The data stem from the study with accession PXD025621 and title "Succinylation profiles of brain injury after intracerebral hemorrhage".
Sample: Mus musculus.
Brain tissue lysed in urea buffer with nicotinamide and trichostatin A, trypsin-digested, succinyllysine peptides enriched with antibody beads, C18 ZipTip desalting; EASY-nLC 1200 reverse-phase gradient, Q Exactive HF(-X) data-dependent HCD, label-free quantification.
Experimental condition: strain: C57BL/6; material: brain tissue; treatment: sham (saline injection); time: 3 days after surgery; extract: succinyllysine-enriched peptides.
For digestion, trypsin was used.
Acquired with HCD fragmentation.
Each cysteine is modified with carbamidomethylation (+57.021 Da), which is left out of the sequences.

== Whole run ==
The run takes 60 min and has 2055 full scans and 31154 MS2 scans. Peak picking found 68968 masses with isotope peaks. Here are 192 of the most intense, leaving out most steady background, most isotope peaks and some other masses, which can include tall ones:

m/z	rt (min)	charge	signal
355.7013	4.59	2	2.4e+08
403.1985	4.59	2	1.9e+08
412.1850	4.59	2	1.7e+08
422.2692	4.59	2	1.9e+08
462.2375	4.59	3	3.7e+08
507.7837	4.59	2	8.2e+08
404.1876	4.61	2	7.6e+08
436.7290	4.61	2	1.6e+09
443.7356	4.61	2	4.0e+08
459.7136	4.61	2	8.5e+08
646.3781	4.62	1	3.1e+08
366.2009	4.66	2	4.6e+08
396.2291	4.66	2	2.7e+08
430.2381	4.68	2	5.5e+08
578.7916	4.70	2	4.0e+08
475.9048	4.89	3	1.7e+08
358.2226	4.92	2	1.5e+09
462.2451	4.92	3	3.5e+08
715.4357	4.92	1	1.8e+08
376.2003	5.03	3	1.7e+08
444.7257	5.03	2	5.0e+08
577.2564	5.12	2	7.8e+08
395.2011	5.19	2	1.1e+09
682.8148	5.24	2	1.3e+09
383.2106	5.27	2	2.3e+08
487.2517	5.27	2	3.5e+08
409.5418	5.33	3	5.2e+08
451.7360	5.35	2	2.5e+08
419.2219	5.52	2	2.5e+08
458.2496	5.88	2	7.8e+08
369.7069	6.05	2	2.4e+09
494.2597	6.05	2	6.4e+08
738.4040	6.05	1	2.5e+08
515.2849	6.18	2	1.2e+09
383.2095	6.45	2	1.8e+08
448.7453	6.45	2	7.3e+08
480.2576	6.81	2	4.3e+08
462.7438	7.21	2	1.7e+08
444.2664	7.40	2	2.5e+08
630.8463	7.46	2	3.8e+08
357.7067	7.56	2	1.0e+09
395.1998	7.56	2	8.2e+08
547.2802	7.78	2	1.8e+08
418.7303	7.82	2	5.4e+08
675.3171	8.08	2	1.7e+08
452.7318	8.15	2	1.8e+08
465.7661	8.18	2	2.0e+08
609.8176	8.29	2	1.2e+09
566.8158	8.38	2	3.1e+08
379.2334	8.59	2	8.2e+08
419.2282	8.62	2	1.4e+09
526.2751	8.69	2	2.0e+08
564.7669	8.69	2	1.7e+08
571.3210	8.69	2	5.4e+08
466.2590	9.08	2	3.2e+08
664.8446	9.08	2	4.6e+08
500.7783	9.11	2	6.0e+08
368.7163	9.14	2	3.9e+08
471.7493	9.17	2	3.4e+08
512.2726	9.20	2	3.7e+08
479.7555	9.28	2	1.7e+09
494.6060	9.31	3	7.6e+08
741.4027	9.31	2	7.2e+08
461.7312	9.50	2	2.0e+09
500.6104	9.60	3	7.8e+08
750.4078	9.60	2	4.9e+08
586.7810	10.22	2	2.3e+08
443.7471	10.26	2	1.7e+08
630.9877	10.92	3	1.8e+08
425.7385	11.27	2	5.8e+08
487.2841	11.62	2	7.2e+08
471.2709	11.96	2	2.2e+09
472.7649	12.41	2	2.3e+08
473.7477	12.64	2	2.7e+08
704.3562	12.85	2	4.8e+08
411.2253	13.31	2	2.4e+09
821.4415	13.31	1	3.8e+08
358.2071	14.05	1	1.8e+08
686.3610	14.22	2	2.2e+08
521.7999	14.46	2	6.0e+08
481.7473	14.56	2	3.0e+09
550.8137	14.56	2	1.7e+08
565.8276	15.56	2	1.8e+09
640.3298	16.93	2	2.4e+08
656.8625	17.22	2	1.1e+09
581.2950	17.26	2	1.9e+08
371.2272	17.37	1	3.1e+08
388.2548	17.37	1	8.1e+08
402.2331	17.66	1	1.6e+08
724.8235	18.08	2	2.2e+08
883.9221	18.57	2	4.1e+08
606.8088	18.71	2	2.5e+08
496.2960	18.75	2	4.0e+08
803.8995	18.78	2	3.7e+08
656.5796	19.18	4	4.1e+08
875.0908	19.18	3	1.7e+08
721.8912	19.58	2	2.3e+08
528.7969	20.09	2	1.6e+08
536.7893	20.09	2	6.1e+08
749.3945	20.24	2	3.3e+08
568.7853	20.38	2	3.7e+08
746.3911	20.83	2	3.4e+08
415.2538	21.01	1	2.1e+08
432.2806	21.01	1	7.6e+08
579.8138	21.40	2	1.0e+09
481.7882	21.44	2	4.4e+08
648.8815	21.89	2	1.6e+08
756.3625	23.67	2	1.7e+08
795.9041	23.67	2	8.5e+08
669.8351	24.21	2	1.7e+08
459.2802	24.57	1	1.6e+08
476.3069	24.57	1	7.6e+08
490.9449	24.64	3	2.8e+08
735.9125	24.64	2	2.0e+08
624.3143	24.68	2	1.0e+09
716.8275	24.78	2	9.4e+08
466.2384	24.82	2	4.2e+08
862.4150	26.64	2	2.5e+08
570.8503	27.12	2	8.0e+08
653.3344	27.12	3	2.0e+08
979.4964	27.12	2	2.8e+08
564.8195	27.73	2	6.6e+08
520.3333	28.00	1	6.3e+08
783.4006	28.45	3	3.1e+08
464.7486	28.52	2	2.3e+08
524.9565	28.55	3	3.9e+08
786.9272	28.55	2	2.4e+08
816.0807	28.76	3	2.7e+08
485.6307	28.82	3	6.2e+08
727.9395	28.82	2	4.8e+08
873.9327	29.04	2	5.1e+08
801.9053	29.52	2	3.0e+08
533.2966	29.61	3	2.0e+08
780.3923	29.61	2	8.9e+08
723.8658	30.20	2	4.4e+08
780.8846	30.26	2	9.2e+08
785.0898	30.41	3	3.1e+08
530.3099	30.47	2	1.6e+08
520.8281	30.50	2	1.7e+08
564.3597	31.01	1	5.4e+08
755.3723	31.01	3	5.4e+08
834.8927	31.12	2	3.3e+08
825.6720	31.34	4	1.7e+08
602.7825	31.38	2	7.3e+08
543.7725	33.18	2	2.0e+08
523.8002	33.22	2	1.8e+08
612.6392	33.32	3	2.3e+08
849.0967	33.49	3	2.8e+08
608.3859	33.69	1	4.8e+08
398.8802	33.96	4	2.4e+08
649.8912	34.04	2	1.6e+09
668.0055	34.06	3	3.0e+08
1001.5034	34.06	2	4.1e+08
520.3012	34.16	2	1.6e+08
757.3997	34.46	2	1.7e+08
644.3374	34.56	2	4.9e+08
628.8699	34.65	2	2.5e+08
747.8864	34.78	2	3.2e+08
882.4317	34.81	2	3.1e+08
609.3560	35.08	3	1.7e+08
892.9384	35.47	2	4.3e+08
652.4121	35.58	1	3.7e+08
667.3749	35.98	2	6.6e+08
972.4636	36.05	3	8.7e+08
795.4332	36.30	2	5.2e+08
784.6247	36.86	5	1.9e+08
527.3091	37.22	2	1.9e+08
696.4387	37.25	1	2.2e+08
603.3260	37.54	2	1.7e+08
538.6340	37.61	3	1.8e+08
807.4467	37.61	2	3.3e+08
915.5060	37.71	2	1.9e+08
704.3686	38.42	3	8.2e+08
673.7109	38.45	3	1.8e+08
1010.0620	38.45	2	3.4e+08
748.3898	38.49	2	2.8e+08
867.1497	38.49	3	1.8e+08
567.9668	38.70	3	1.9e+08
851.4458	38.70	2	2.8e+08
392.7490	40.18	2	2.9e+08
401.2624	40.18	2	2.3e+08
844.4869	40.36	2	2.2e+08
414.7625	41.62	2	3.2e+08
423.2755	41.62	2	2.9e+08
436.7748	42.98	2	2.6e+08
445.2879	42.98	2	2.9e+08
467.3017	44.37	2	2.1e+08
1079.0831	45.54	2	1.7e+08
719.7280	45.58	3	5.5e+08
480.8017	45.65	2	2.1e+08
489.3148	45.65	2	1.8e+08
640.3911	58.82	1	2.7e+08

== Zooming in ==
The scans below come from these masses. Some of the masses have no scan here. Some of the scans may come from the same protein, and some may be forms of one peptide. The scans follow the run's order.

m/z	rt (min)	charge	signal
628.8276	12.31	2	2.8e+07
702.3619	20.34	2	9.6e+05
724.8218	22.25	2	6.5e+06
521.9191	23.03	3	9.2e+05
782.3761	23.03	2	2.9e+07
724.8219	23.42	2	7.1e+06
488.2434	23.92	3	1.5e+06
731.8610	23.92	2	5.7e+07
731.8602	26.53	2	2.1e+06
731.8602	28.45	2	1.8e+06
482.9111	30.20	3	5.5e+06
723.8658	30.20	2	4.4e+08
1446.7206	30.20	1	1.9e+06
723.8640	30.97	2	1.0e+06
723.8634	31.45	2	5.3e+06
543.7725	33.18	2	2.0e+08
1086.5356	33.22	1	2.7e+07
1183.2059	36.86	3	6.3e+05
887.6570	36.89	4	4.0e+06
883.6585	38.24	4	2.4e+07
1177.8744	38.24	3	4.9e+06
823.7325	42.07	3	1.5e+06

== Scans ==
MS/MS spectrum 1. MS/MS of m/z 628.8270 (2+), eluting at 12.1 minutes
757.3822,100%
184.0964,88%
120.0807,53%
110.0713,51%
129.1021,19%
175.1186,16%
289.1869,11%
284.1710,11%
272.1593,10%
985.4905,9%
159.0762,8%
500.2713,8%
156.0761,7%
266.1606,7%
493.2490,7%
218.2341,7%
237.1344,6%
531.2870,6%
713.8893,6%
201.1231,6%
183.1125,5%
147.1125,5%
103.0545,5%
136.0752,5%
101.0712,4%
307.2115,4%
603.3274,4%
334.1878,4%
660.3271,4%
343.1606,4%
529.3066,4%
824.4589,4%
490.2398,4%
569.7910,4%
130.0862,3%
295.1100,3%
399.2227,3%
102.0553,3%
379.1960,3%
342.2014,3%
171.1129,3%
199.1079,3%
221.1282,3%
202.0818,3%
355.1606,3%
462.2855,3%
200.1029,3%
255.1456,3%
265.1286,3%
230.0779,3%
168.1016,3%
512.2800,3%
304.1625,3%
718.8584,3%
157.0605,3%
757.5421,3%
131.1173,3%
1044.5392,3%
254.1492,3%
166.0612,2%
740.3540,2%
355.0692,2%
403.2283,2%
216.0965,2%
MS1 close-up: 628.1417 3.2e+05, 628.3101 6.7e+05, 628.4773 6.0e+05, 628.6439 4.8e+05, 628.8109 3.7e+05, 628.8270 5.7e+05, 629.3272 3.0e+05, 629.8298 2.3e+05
Explained peaks: y1 at 175.1186, y2 at 304.1625, y3 at 403.2283, y4 at 531.2870, y5 at 660.3271, y6 at 757.3822, y6++ at 379.1960, y7 at 985.4905, y7++ at 493.2490, b2 at 159.0762, b3 at 272.1593, b4 at 500.2713, y6-NH3 at 740.3540, y9-NH3++ at 569.7910, b3-H2O at 254.1492, internal PEQ at 355.1606, internal GLK(+100.02) at 399.2227, immonium Q at 101.0712, immonium E at 102.0553
Rank 1: TGLK(+100.02)PEQVER
Conf.: fairly confident, 90%

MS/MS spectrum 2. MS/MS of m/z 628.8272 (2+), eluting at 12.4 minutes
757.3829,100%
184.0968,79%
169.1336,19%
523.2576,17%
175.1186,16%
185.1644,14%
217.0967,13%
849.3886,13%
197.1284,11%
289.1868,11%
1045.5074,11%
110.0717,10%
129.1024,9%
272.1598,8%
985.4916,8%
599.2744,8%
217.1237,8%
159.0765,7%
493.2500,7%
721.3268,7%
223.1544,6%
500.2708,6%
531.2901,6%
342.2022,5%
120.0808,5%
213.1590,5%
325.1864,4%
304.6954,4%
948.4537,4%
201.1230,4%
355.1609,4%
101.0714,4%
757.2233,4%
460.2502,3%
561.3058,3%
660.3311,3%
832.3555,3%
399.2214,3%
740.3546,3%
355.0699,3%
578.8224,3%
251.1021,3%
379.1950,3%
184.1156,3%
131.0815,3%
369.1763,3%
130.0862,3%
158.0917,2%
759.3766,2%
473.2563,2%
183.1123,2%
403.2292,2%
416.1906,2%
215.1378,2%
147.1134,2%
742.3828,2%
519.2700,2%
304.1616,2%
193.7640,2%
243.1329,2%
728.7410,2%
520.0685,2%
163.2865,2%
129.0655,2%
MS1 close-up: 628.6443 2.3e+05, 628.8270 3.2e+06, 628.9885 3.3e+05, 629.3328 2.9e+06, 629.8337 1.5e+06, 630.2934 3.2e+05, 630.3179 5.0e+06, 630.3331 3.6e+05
Same precursor as scan 1 and at about the same time. Recurring here: that scan's y2, y3, y4, y5, y6, y6++, y7 and y7++.
Explained peaks: y1 at 175.1186, y2 at 304.1616, y3 at 403.2292, y4 at 531.2901, y5 at 660.3311, y6 at 757.3829, y6++ at 379.1950, y7 at 985.4916, y7++ at 493.2500, b2 at 159.0765, b3 at 272.1598, b4 at 500.2708, y1-NH3 at 158.0917, y6-NH3 at 740.3546, a2 at 131.0815, internal PEQ at 355.1609, internal GLK(+100.02) at 399.2214, immonium Q at 101.0714
Rank 1: TGLK(+100.02)PEQVER
Conf.: fairly confident, 90%

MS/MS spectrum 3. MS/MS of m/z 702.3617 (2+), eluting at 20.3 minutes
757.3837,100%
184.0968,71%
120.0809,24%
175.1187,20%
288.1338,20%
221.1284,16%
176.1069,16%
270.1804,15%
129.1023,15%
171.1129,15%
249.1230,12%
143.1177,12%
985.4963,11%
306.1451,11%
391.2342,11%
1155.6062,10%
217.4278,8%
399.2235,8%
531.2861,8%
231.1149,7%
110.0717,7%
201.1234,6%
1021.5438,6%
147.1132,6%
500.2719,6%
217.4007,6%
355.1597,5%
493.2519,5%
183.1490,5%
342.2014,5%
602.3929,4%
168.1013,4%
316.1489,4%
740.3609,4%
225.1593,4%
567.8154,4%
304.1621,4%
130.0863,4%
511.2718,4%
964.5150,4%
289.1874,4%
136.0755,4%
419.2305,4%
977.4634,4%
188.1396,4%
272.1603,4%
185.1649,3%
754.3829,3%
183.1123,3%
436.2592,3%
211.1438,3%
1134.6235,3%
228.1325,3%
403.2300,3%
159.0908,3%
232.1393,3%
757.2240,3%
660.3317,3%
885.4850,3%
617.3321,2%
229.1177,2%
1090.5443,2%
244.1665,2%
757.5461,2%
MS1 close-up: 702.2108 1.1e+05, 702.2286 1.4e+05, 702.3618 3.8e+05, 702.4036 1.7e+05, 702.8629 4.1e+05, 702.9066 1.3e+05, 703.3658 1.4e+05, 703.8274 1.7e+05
Relative to scan 2, the neutral mass is about 147.07 Da heavier. Shared peaks include scan 2's y1, y2, y3, y4, y5, y6, y7 and y7++. Moved by the same mass: scan 2's b2 to 306.1451 (b3 here), b3 to 419.2305 (b4 here).
Explained peaks: y1 at 175.1187, y2 at 304.1621, y3 at 403.2300, y4 at 531.2861, y5 at 660.3317, y6 at 757.3837, y7 at 985.4963, y7++ at 493.2519, y9 at 1155.6062, b2 at 249.1230, b3 at 306.1451, b4 at 419.2305, y6-NH3 at 740.3609, b2-H2O at 231.1149, b3-H2O at 288.1338, a2 at 221.1284, a4 at 391.2342, internal GL-CO at 143.1177, internal GL at 171.1129, internal VE-CO at 201.1234, internal QV at 228.1325, internal VE at 229.1177, internal TGL at 272.1603, internal LK(+100.02) at 342.2014, internal PEQ at 355.1597, internal GLK(+100.02) at 399.2235, internal TGLK(+100.02) at 500.2719, immonium F at 120.0809
Rank 1: FTGLK(+100.02)PEQVER
Conf.: fairly confident, 90%

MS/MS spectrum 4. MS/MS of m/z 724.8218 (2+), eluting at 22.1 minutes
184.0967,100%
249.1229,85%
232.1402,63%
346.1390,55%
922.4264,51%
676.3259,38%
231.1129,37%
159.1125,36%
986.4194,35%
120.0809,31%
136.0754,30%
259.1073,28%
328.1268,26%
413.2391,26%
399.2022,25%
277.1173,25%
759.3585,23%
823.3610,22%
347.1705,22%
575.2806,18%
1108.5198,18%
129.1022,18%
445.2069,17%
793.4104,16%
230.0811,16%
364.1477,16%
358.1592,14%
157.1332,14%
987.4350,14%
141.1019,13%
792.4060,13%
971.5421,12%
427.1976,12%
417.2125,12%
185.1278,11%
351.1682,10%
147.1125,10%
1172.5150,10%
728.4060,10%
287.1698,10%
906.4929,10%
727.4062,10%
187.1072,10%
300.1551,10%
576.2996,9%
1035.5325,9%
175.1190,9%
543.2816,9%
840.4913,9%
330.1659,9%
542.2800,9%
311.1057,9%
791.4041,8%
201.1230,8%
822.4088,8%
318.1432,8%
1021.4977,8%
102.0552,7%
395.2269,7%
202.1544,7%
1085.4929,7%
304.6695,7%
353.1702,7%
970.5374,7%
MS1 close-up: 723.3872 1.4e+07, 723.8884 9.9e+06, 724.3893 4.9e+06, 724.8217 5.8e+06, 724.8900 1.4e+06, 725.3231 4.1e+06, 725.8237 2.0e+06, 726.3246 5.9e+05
Explained peaks: y1 at 175.1190, y2 at 232.1402, y3 at 347.1705, y4 at 575.2806, y5 at 676.3259, y6 at 823.3610, y7 at 986.4194, y8 at 1085.4929, y9 at 1172.5150, b2 at 277.1173, b3 at 364.1477, y6-CH4SO at 759.3585, y7-CH4SO at 922.4264, y8-CH4SO at 1021.4977, y9-CH4SO at 1108.5198, b2-H2O at 259.1073, b3-H2O at 346.1390, b4-H2O at 445.2069, a1 at 102.0552, a2 at 249.1229, internal SV-CO at 159.1125, internal SV at 187.1072, internal YM(+15.99) at 311.1057, internal TK(+100.02) at 330.1659, immonium F at 120.0809, immonium Y at 136.0754
Rank 1: EFSVYM(+15.99)TK(+100.02)DGR
Conf.: confident, 99%

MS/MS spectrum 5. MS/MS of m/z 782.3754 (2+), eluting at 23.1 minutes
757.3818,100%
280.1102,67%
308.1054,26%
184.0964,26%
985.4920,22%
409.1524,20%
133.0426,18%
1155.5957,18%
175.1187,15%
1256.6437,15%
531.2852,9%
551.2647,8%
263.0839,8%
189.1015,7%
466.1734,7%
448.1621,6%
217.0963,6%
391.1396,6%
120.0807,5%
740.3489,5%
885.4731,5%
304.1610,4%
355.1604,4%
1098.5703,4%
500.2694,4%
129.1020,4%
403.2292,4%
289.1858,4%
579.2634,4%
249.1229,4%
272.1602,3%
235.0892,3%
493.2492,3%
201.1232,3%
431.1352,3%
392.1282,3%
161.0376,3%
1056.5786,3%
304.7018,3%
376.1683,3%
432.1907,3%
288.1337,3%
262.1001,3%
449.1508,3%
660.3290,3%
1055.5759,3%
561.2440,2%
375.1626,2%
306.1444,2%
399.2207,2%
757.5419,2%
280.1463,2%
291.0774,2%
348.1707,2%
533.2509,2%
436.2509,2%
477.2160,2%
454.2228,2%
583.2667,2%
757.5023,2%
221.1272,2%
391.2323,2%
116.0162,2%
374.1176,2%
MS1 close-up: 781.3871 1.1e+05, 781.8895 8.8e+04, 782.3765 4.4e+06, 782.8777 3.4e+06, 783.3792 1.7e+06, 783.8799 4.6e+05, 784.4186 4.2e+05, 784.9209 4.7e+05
Relative to scan 3, this peptide measures about 160.03 Da heavier. The peaks in common include scan 3's y2, y3, y4, y5, y6, y7, y7++ and y9. Shifted by that mass: scan 3's b2 to 409.1524 (b3 here), b3 to 466.1734 (b4 here), b4 to 579.2634 (b5 here).
Explained peaks: y1 at 175.1187, y2 at 304.1610, y3 at 403.2292, y4 at 531.2852, y5 at 660.3290, y6 at 757.3818, y7 at 985.4920, y7++ at 493.2492, y8 at 1098.5703, y9 at 1155.5957, y10 at 1256.6437, b2 at 308.1054, b3 at 409.1524, b4 at 466.1734, b5 at 579.2634, y6-NH3 at 740.3489, b3-H2O at 391.1396, b4-H2O at 448.1621, b5-H2O at 561.2440, a1 at 133.0426, a2 at 280.1102, a5 at 551.2647, internal FT-CO at 221.1272, internal FT at 249.1229, internal TGL at 272.1602, internal FTG-H2O at 288.1337, internal FTG at 306.1444, internal PEQ at 355.1604, internal GLK(+100.02) at 399.2207, internal TGLK(+100.02) at 500.2694, internal K(+100.02)PEQ at 583.2667, immonium F at 120.0807
Rank 1: CFTGLK(+100.02)PEQVER
Conf.: fairly confident, 90%

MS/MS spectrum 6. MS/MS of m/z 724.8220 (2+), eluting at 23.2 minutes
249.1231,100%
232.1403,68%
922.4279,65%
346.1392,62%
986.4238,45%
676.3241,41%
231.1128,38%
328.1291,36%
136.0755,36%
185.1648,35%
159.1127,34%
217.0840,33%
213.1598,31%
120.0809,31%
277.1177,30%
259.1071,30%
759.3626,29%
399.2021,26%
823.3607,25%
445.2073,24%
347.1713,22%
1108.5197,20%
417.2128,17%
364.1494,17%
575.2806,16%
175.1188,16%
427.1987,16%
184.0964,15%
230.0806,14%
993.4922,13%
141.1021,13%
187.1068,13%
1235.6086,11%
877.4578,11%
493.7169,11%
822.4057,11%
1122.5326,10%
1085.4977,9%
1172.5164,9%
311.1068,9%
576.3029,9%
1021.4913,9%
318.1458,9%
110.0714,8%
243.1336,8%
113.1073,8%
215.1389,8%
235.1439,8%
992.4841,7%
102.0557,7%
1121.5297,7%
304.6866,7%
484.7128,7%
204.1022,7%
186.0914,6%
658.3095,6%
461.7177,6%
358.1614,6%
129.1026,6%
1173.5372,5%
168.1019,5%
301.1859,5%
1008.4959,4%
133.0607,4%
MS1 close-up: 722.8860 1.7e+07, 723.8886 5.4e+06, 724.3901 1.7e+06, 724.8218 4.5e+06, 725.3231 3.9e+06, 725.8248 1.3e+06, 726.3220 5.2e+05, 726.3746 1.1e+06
The same precursor as scan 4. Shared peaks include scan 4's y2, y3, y4, y5, y6, y7, y8 and y9.
Explained peaks: y1 at 175.1188, y2 at 232.1403, y3 at 347.1713, y4 at 575.2806, y5 at 676.3241, y6 at 823.3607, y7 at 986.4238, y7++ at 493.7169, y8 at 1085.4977, y9 at 1172.5164, b2 at 277.1177, b3 at 364.1494, y5-H2O at 658.3095, y6-CH4SO at 759.3626, y7-CH4SO at 922.4279, y7-CH4SO++ at 461.7177, y7-H2O++ at 484.7128, y8-CH4SO at 1021.4913, y9-CH4SO at 1108.5197, b2-H2O at 259.1071, b3-H2O at 346.1392, b4-H2O at 445.2073, a1 at 102.0557, a2 at 249.1231, internal SV-CO at 159.1127, internal SV at 187.1068, internal YM(+15.99) at 311.1068, immonium F at 120.0809, immonium Y at 136.0755
Rank 1: EFSVYM(+15.99)TK(+100.02)DGR
Conf.: confident, 99%

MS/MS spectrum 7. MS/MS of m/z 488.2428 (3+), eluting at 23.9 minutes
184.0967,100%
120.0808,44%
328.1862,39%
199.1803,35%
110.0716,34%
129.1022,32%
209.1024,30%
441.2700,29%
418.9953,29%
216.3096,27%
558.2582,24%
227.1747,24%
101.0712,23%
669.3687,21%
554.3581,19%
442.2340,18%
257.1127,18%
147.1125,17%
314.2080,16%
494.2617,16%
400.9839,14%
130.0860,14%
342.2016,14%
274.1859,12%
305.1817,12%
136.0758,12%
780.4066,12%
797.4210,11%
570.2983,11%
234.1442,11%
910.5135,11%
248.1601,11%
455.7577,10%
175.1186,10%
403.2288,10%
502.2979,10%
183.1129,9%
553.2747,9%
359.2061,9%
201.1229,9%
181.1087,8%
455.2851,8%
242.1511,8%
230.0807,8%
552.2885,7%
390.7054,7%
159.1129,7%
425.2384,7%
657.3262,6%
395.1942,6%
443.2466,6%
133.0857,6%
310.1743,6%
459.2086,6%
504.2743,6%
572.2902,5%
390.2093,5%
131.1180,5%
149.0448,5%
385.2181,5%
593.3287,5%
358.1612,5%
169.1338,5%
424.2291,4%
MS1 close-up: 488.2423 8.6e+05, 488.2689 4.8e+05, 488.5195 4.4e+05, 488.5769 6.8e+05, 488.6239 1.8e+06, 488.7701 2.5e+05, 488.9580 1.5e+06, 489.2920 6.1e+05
Explained peaks: y1 at 147.1125, y2 at 248.1601, y3 at 395.1942, y4 at 558.2582, y5 at 657.3262, b3 at 443.2466, b4 at 572.2902, y1-H2O at 129.1022, y1-NH3 at 130.0860, y4-CH4SO at 494.2617, y5-CH4SO at 593.3287, b3-H2O at 425.2384, immonium F at 120.0808, immonium Y at 136.0758
Rank 1: LTK(+100.02)EFSVYM(+15.99)TK
Conf.: confident, 98%

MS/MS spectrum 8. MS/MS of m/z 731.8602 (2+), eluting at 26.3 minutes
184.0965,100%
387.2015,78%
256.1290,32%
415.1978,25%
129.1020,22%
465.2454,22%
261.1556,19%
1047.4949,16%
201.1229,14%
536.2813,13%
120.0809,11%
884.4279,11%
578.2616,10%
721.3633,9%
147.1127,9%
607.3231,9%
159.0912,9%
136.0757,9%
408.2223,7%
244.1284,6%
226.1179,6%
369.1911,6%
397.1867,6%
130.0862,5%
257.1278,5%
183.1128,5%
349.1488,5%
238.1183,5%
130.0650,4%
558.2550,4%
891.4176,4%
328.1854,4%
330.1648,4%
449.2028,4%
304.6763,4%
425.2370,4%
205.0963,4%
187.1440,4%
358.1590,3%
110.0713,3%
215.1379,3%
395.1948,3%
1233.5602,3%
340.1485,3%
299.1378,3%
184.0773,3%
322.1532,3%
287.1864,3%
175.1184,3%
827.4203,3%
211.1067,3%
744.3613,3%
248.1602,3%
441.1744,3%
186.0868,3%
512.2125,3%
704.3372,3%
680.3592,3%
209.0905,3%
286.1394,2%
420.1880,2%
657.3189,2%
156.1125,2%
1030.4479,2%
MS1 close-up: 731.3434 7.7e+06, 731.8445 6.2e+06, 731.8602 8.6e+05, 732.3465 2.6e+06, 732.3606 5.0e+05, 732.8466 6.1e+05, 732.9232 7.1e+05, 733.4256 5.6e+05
The same neutral mass as scan 7, in a different charge state, but 2 min later. Recurring here: scan 7's y1, y2, y3, y4 and y5.
Explained peaks: y1 at 147.1127, y2 at 248.1602, y3 at 395.1948, y4 at 558.2550, y5 at 657.3189, y6 at 744.3613, y7 at 891.4176, b2 at 215.1379, y1-H2O at 129.1020, y1-NH3 at 130.0862, y6-CH4SO at 680.3592, b3-H2O at 425.2370, a2 at 187.1440, immonium F at 120.0809, immonium Y at 136.0757
Rank 1: LTK(+100.02)EFSVYM(+15.99)TK
Conf.: fairly confident, 90%

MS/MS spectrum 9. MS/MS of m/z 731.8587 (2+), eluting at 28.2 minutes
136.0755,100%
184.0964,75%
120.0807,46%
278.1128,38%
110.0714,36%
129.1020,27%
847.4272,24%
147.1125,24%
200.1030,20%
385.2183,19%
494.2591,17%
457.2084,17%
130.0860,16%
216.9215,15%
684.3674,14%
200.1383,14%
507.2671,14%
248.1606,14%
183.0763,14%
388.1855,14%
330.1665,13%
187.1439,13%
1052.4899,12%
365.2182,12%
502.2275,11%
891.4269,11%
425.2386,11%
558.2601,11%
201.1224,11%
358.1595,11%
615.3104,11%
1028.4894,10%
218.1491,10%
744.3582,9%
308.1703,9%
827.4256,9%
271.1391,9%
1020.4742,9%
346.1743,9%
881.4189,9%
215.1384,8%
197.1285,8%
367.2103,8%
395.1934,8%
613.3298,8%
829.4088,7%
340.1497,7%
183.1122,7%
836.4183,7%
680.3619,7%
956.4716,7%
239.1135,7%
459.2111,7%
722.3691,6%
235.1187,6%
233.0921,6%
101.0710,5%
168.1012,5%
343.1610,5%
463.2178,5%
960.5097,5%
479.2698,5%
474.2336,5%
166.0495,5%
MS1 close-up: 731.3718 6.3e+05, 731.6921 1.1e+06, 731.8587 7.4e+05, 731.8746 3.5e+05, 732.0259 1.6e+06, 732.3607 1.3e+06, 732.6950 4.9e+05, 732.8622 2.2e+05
Same precursor as scan 8, but 2 min later. Shared peaks include scan 8's b2, y1, y2, y3, y4, y6 and y7.
Explained peaks: y1 at 147.1125, y2 at 248.1606, y3 at 395.1934, y4 at 558.2601, y6 at 744.3582, y7 at 891.4269, y8 at 1020.4742, b2 at 215.1384, y1-H2O at 129.1020, y1-NH3 at 130.0860, y4-CH4SO at 494.2591, y6-CH4SO at 680.3619, y7-CH4SO at 827.4256, y8-CH4SO at 956.4716, y8-NH3++ at 502.2275, b2-H2O at 197.1285, b3-H2O at 425.2386, a2 at 187.1439, internal TK(+100.02)E at 459.2111, internal EFSV at 463.2178, immonium F at 120.0807, immonium Y at 136.0755
Rank 1: LTK(+100.02)EFSVYM(+15.99)TK
Conf.: confident, 99%

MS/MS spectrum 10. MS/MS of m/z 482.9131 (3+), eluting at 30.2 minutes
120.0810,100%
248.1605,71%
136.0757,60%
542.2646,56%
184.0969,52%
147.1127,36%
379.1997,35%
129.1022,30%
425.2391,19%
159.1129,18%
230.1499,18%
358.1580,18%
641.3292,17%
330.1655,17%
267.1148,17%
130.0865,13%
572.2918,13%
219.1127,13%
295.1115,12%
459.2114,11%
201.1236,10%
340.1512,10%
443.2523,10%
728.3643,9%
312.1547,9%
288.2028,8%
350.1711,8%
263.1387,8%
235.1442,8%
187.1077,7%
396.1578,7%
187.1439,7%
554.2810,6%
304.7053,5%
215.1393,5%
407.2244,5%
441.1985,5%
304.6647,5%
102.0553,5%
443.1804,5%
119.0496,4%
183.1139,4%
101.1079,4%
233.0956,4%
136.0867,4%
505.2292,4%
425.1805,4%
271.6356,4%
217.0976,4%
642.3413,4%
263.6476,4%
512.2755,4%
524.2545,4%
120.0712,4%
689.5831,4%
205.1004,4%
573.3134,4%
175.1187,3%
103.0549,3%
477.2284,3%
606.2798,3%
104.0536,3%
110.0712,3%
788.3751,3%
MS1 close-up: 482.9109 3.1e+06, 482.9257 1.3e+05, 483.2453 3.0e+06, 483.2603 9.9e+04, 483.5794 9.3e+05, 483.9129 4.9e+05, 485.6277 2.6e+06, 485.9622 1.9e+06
Relative to scan 9, the neutral mass is about 15.99 Da lighter. Recurring here: that scan's b2, y1 and y2. Shifted by that mass: scan 9's y3 to 379.1997, y4 to 542.2646, y6 to 728.3643.
Explained peaks: y1 at 147.1127, y2 at 248.1605, y3 at 379.1997, y4 at 542.2646, y4++ at 271.6356, y5 at 641.3292, y6 at 728.3643, b2 at 215.1393, b3 at 443.2523, b4 at 572.2918, y1-H2O at 129.1022, y1-NH3 at 130.0865, y2-H2O at 230.1499, y4-H2O at 524.2545, b3-H2O at 425.2391, b4-H2O at 554.2810, b6-H2O at 788.3751, a2 at 187.1439, internal SV-CO at 159.1129, internal SV at 187.1077, internal MT-CO at 205.1004, internal MT at 233.0956, internal VY-CO at 235.1442, internal VY at 263.1387, internal YM-CO at 267.1148, internal YM at 295.1115, internal TK(+100.02)-H2O at 312.1547, internal TK(+100.02) at 330.1655, internal K(+100.02)E-H2O at 340.1512, internal SVY at 350.1711, internal K(+100.02)E at 358.1580, internal YMT at 396.1578, internal TK(+100.02)E-H2O at 441.1985, internal TK(+100.02)E at 459.2114, internal K(+100.02)EF at 505.2292, internal TK(+100.02)EF at 606.2798, immonium K at 101.1079, immonium E at 102.0553, immonium M at 104.0536, immonium F at 120.0810, immonium Y at 136.0757
Rank 1: LTK(+100.02)EFSVYMTK
Conf.: confident, 99%

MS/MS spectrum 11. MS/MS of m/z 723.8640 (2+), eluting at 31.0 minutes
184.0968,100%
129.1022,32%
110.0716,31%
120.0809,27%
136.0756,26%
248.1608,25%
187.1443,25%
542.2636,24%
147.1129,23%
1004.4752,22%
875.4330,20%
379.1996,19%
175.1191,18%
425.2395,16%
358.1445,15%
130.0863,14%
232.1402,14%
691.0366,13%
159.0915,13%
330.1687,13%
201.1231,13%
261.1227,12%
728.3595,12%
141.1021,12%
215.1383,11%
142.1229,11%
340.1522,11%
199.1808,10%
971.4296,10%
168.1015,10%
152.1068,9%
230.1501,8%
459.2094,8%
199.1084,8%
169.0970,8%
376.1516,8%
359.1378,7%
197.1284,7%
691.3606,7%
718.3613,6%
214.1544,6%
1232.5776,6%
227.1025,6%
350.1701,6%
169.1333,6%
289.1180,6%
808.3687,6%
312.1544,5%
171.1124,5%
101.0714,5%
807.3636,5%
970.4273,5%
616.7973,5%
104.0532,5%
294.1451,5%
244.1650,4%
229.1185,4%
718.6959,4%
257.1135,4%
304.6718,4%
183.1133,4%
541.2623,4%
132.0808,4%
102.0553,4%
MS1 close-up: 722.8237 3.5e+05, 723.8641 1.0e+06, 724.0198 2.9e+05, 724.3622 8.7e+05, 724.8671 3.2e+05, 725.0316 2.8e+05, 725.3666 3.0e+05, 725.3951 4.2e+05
The same neutral mass as scan 10, at another charge. Recurring here: that scan's b2, y1, y2, y3, y4 and y6.
Explained peaks: y1 at 147.1129, y2 at 248.1608, y3 at 379.1996, y4 at 542.2636, y6 at 728.3595, y7 at 875.4330, y8 at 1004.4752, y9 at 1232.5776, y9++ at 616.7973, b2 at 215.1383, y1-H2O at 129.1022, y1-NH3 at 130.0863, y2-H2O at 230.1501, b2-H2O at 197.1284, b3-H2O at 425.2395, a2 at 187.1443, internal SVY at 350.1701, internal TK(+100.02)E at 459.2094, immonium E at 102.0553, immonium M at 104.0532, immonium F at 120.0809, immonium Y at 136.0756
Rank 1: LTK(+100.02)EFSVYMTK
Conf.: confident, 99%

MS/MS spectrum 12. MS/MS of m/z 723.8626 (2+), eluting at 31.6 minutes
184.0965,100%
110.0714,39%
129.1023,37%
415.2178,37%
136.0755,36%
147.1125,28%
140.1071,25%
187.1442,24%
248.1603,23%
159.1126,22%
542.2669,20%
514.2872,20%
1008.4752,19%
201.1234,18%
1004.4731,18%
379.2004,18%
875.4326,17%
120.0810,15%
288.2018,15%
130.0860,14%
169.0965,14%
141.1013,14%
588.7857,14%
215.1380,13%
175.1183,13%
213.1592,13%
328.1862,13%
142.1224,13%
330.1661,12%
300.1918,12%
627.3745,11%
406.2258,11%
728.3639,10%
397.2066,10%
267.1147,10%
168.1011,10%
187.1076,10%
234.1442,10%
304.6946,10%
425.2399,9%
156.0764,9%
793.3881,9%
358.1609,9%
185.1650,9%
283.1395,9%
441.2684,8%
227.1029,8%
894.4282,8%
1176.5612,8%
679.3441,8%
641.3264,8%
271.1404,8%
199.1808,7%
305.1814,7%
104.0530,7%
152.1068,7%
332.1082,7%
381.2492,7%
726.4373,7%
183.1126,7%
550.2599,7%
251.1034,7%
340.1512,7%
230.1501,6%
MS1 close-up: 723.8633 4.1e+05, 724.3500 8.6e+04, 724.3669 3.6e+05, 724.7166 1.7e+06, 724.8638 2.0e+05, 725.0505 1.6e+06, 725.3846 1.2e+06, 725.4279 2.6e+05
Same precursor as scan 11. The peaks in common include scan 11's b2, y1, y2, y3, y4, y6, y7 and y8.
Explained peaks: y1 at 147.1125, y2 at 248.1603, y3 at 379.2004, y4 at 542.2669, y5 at 641.3264, y6 at 728.3639, y7 at 875.4326, y8 at 1004.4731, b2 at 215.1380, y1-H2O at 129.1023, y1-NH3 at 130.0860, y2-H2O at 230.1501, b3-H2O at 425.2399, a2 at 187.1442, immonium M at 104.0530, immonium F at 120.0810, immonium Y at 136.0755
Rank 1: LTK(+100.02)EFSVYMTK
Conf.: confident, 99%

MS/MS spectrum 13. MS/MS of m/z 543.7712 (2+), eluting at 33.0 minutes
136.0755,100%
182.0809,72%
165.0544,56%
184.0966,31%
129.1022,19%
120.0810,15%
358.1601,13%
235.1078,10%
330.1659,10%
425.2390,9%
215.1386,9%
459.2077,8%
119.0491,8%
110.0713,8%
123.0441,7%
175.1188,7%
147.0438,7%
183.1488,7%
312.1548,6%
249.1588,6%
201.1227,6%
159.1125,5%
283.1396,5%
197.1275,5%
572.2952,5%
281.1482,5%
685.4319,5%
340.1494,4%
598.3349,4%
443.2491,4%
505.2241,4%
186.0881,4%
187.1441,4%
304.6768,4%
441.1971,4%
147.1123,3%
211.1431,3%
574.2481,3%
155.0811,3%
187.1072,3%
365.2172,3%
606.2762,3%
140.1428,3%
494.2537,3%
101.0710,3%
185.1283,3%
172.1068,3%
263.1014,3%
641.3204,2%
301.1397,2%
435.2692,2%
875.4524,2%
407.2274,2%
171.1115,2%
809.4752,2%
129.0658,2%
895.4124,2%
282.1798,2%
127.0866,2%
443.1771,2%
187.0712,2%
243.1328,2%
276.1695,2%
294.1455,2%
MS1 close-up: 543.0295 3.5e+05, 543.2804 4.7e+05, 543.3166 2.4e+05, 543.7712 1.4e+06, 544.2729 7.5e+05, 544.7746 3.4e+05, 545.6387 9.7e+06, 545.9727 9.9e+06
Relative to scan 12, this peptide measures about 360.18 Da lighter. The peaks in common include scan 12's b2. Moved by the same mass: that scan's y4 to 182.0809 (y1 here), y5 to 281.1482 (y2 here).
Explained peaks: y1 at 182.0809, y2 at 281.1482, b2 at 215.1386, b3 at 443.2491, b4 at 572.2952, b2-H2O at 197.1275, b3-H2O at 425.2390, a2 at 187.1441, internal SV-CO at 159.1125, internal SV at 187.1072, internal FS at 235.1078, internal TK(+100.02)-H2O at 312.1548, internal TK(+100.02) at 330.1659, internal K(+100.02)E-H2O at 340.1494, internal K(+100.02)E at 358.1601, internal TK(+100.02)E-H2O at 441.1971, internal TK(+100.02)E at 459.2077, internal TK(+100.02)EF at 606.2762, immonium F at 120.0810, immonium Y at 136.0755
Rank 1: LTK(+100.02)EFSVY
Conf.: fairly confident, 90%

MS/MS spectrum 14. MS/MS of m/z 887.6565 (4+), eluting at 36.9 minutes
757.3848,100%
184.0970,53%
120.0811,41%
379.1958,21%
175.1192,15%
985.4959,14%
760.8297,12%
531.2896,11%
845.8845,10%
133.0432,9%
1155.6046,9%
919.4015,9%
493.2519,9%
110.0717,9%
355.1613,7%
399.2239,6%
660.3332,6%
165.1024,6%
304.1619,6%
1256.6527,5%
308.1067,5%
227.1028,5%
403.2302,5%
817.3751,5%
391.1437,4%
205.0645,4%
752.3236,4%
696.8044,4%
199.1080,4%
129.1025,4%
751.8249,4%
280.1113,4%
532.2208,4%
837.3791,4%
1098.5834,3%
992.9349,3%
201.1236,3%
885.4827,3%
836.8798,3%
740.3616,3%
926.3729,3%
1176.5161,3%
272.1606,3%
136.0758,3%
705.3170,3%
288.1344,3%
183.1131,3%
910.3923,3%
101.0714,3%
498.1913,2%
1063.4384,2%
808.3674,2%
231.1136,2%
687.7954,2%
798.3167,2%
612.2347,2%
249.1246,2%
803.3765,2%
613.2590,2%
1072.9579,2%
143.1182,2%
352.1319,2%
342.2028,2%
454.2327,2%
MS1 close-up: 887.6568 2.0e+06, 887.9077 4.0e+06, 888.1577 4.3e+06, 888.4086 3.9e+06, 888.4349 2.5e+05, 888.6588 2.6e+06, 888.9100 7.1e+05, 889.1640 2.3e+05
Against scan 5, the neutral mass is about 1983.86 Da heavier. The peaks in common include scan 5's y4, y5, y6, y7, y7++, y8, y9 and y10.
Explained peaks: y1 at 175.1192, y2 at 304.1619, y3 at 403.2302, y4 at 531.2896, y5 at 660.3332, y6 at 757.3848, y6++ at 379.1958, y7 at 985.4959, y7++ at 493.2519, y8 at 1098.5834, y9 at 1155.6046, y10 at 1256.6527, b5 at 498.1913, b6 at 612.2347, b7 at 798.3167, b8 at 926.3729, b9 at 1063.4384, b9++ at 532.2208, b10 at 1176.5161, b12++ at 696.8044, b13++ at 760.8297, b14++ at 817.3751, b15++ at 845.8845, b16++ at 919.4015, b17++ at 992.9349, b18++ at 1072.9579, y6-NH3 at 740.3616, b7-NH3++ at 391.1437, b12-H2O++ at 687.7954, b13-H2O++ at 751.8249, b13-NH3++ at 752.3236, b14-H2O++ at 808.3674, b15-H2O++ at 836.8798, b15-NH3++ at 837.3791, b16-H2O++ at 910.3923, internal PE-CO at 199.1080, internal GM(+15.99) at 205.0645, internal PE at 227.1028, internal FT-H2O at 231.1136, internal FT at 249.1246, internal TGL at 272.1606, internal FC-CO at 280.1113, internal FC at 308.1067, internal LK(+100.02) at 342.2028, internal GM(+15.99)F at 352.1319, internal PEQ at 355.1613, internal GLK(+100.02) at 399.2239, internal PEQV at 454.2327, immonium Q at 101.0714, immonium H at 110.0717, immonium F at 120.0811, immonium C(cam) at 133.0432
Rank 1: EGSSHNWQHITDQIGM(+15.99)FCFTGLK(+100.02)PEQVER
Conf.: confident, 99%

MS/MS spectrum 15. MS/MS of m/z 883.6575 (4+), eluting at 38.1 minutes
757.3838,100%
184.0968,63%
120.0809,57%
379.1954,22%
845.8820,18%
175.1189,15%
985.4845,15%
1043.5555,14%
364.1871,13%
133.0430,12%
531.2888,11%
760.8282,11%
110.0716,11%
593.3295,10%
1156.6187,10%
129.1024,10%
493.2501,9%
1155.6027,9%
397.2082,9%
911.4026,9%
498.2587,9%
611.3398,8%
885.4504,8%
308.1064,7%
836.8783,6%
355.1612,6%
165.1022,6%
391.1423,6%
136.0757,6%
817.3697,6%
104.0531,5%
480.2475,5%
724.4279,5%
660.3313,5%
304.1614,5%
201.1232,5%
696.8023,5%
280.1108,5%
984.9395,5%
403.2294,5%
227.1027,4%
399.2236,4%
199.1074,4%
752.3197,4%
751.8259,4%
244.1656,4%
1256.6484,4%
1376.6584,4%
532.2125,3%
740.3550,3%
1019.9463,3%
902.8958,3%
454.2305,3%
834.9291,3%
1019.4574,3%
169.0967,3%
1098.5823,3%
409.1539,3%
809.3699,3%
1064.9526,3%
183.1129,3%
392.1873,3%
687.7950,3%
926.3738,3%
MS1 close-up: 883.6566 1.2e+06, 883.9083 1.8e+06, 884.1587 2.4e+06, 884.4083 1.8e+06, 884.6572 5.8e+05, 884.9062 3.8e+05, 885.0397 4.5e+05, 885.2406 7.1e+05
Relative to scan 14, the neutral mass is about 16.00 Da lighter. Recurring here: scan 14's y4, y5, y6, y6++, y7++, y8, y9 and y10. Moved by the same mass, divided by the ion's charge: that scan's b16++ to 911.4026, b17++ to 984.9395, b18++ to 1064.9526.
Explained peaks: y1 at 175.1189, y2 at 304.1614, y3 at 403.2294, y4 at 531.2888, y5 at 660.3313, y6 at 757.3838, y6++ at 379.1954, y7++ at 493.2501, y8 at 1098.5823, y9 at 1155.6027, y10 at 1256.6484, b8 at 926.3738, b12++ at 696.8023, b13++ at 760.8282, b14++ at 817.3697, b15++ at 845.8820, b16++ at 911.4026, b17++ at 984.9395, b18++ at 1064.9526, y6-NH3 at 740.3550, b12-H2O++ at 687.7950, b13-H2O++ at 751.8259, b13-NH3++ at 752.3197, b15-H2O++ at 836.8783, b16-NH3++ at 902.8958, internal PE-CO at 199.1074, internal PE at 227.1027, internal FC-CO at 280.1108, internal FC at 308.1064, internal PEQ at 355.1612, internal CFT-H2O at 391.1423, internal GLK(+100.02) at 399.2236, internal CFT at 409.1539, internal PEQV at 454.2305, immonium M at 104.0531, immonium H at 110.0716, immonium F at 120.0809, immonium C(cam) at 133.0430
Rank 1: EGSSHNWQHITDQIGMFCFTGLK(+100.02)PEQVER
Conf.: confident, 99%

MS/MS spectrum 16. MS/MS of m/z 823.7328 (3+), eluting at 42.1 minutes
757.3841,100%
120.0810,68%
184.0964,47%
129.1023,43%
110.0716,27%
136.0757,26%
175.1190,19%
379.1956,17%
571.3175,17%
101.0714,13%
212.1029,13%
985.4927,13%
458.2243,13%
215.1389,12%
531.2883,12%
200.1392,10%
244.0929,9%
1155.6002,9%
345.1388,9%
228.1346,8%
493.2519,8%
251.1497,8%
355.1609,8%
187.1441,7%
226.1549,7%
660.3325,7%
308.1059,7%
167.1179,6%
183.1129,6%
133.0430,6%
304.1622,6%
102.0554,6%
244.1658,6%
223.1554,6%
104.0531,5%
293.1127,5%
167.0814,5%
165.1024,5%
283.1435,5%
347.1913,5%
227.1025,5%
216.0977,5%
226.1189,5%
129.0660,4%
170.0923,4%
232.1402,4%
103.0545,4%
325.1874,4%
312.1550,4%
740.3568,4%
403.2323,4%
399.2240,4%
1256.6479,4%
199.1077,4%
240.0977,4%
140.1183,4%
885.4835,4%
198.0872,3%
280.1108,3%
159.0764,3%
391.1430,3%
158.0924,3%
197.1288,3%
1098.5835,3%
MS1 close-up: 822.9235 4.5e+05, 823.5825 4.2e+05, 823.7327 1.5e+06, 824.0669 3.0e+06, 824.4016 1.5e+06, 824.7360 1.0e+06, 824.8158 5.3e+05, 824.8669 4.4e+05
Against scan 5, this peptide measures about 905.44 Da heavier. Recurring here: that scan's y4, y5, y6, y7, y7++, y8, y9 and y10.
Explained peaks: y1 at 175.1190, y2 at 304.1622, y3 at 403.2323, y4 at 531.2883, y5 at 660.3325, y6 at 757.3841, y6++ at 379.1956, y7 at 985.4927, y7++ at 493.2519, y8 at 1098.5835, y9 at 1155.6002, y10 at 1256.6479, b2 at 215.1389, b4 at 458.2243, y1-NH3 at 158.0924, y6-NH3 at 740.3568, b2-H2O at 197.1288, b3-H2O at 312.1550, a2 at 187.1441, internal TG at 159.0764, internal PE-CO at 199.1077, internal QV-CO at 200.1392, internal DQ-CO at 216.0977, internal PE at 227.1025, internal QV at 228.1346, internal DQ at 244.0929, internal FC-CO at 280.1108, internal FC at 308.1059, internal TDQ at 345.1388, internal PEQ at 355.1609, internal GLK(+100.02) at 399.2240, immonium Q at 101.0714, immonium E at 102.0554, immonium M at 104.0531, immonium F at 120.0810, immonium C(cam) at 133.0430
Rank 1: ITDQIGMFCFTGLK(+100.02)PEQVER
Conf.: fairly confident, 90%

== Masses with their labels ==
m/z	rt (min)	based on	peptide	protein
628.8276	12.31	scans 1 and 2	TGLK(+100.02)PEQVER	Got2
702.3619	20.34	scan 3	FTGLK(+100.02)PEQVER	Got2
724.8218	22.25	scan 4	EFSVYM(+15.99)TK(+100.02)DGR	Got2
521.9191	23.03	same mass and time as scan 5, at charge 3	CFTGLK(+100.02)PEQVER	Got2
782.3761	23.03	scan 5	CFTGLK(+100.02)PEQVER	Got2
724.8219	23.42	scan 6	EFSVYM(+15.99)TK(+100.02)DGR	Got2
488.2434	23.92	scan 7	LTK(+100.02)EFSVYM(+15.99)TK	Got2
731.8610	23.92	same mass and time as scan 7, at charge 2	LTK(+100.02)EFSVYM(+15.99)TK	Got2
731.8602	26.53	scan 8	LTK(+100.02)EFSVYM(+15.99)TK	Got2
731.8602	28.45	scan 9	LTK(+100.02)EFSVYM(+15.99)TK	Got2
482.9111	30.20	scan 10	LTK(+100.02)EFSVYMTK	Got2
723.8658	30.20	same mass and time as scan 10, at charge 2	LTK(+100.02)EFSVYMTK	Got2
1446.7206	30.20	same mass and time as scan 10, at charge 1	LTK(+100.02)EFSVYMTK	Got2
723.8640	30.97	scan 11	LTK(+100.02)EFSVYMTK	Got2
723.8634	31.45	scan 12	LTK(+100.02)EFSVYMTK	Got2
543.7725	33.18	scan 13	LTK(+100.02)EFSVY	Got2
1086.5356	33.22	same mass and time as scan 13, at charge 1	LTK(+100.02)EFSVY	Got2
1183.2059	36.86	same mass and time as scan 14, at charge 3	EGSSHNWQHITDQIGM(+15.99)FCFTGLK(+100.02)PEQVER	Got2
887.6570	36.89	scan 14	EGSSHNWQHITDQIGM(+15.99)FCFTGLK(+100.02)PEQVER	Got2
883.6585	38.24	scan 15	EGSSHNWQHITDQIGMFCFTGLK(+100.02)PEQVER	Got2
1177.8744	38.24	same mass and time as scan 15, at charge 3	EGSSHNWQHITDQIGMFCFTGLK(+100.02)PEQVER	Got2
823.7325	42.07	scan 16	ITDQIGMFCFTGLK(+100.02)PEQVER	Got2

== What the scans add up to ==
- Scans 1, 2, 3, 4, 5, 6, 7, 8, 9, 10, 11, 12, 13, 14, 15 and 16: 8 peptides of Aspartate aminotransferase, mitochondrial (Got2, P05202). These scans cover residues 365-407 of its 430 residues.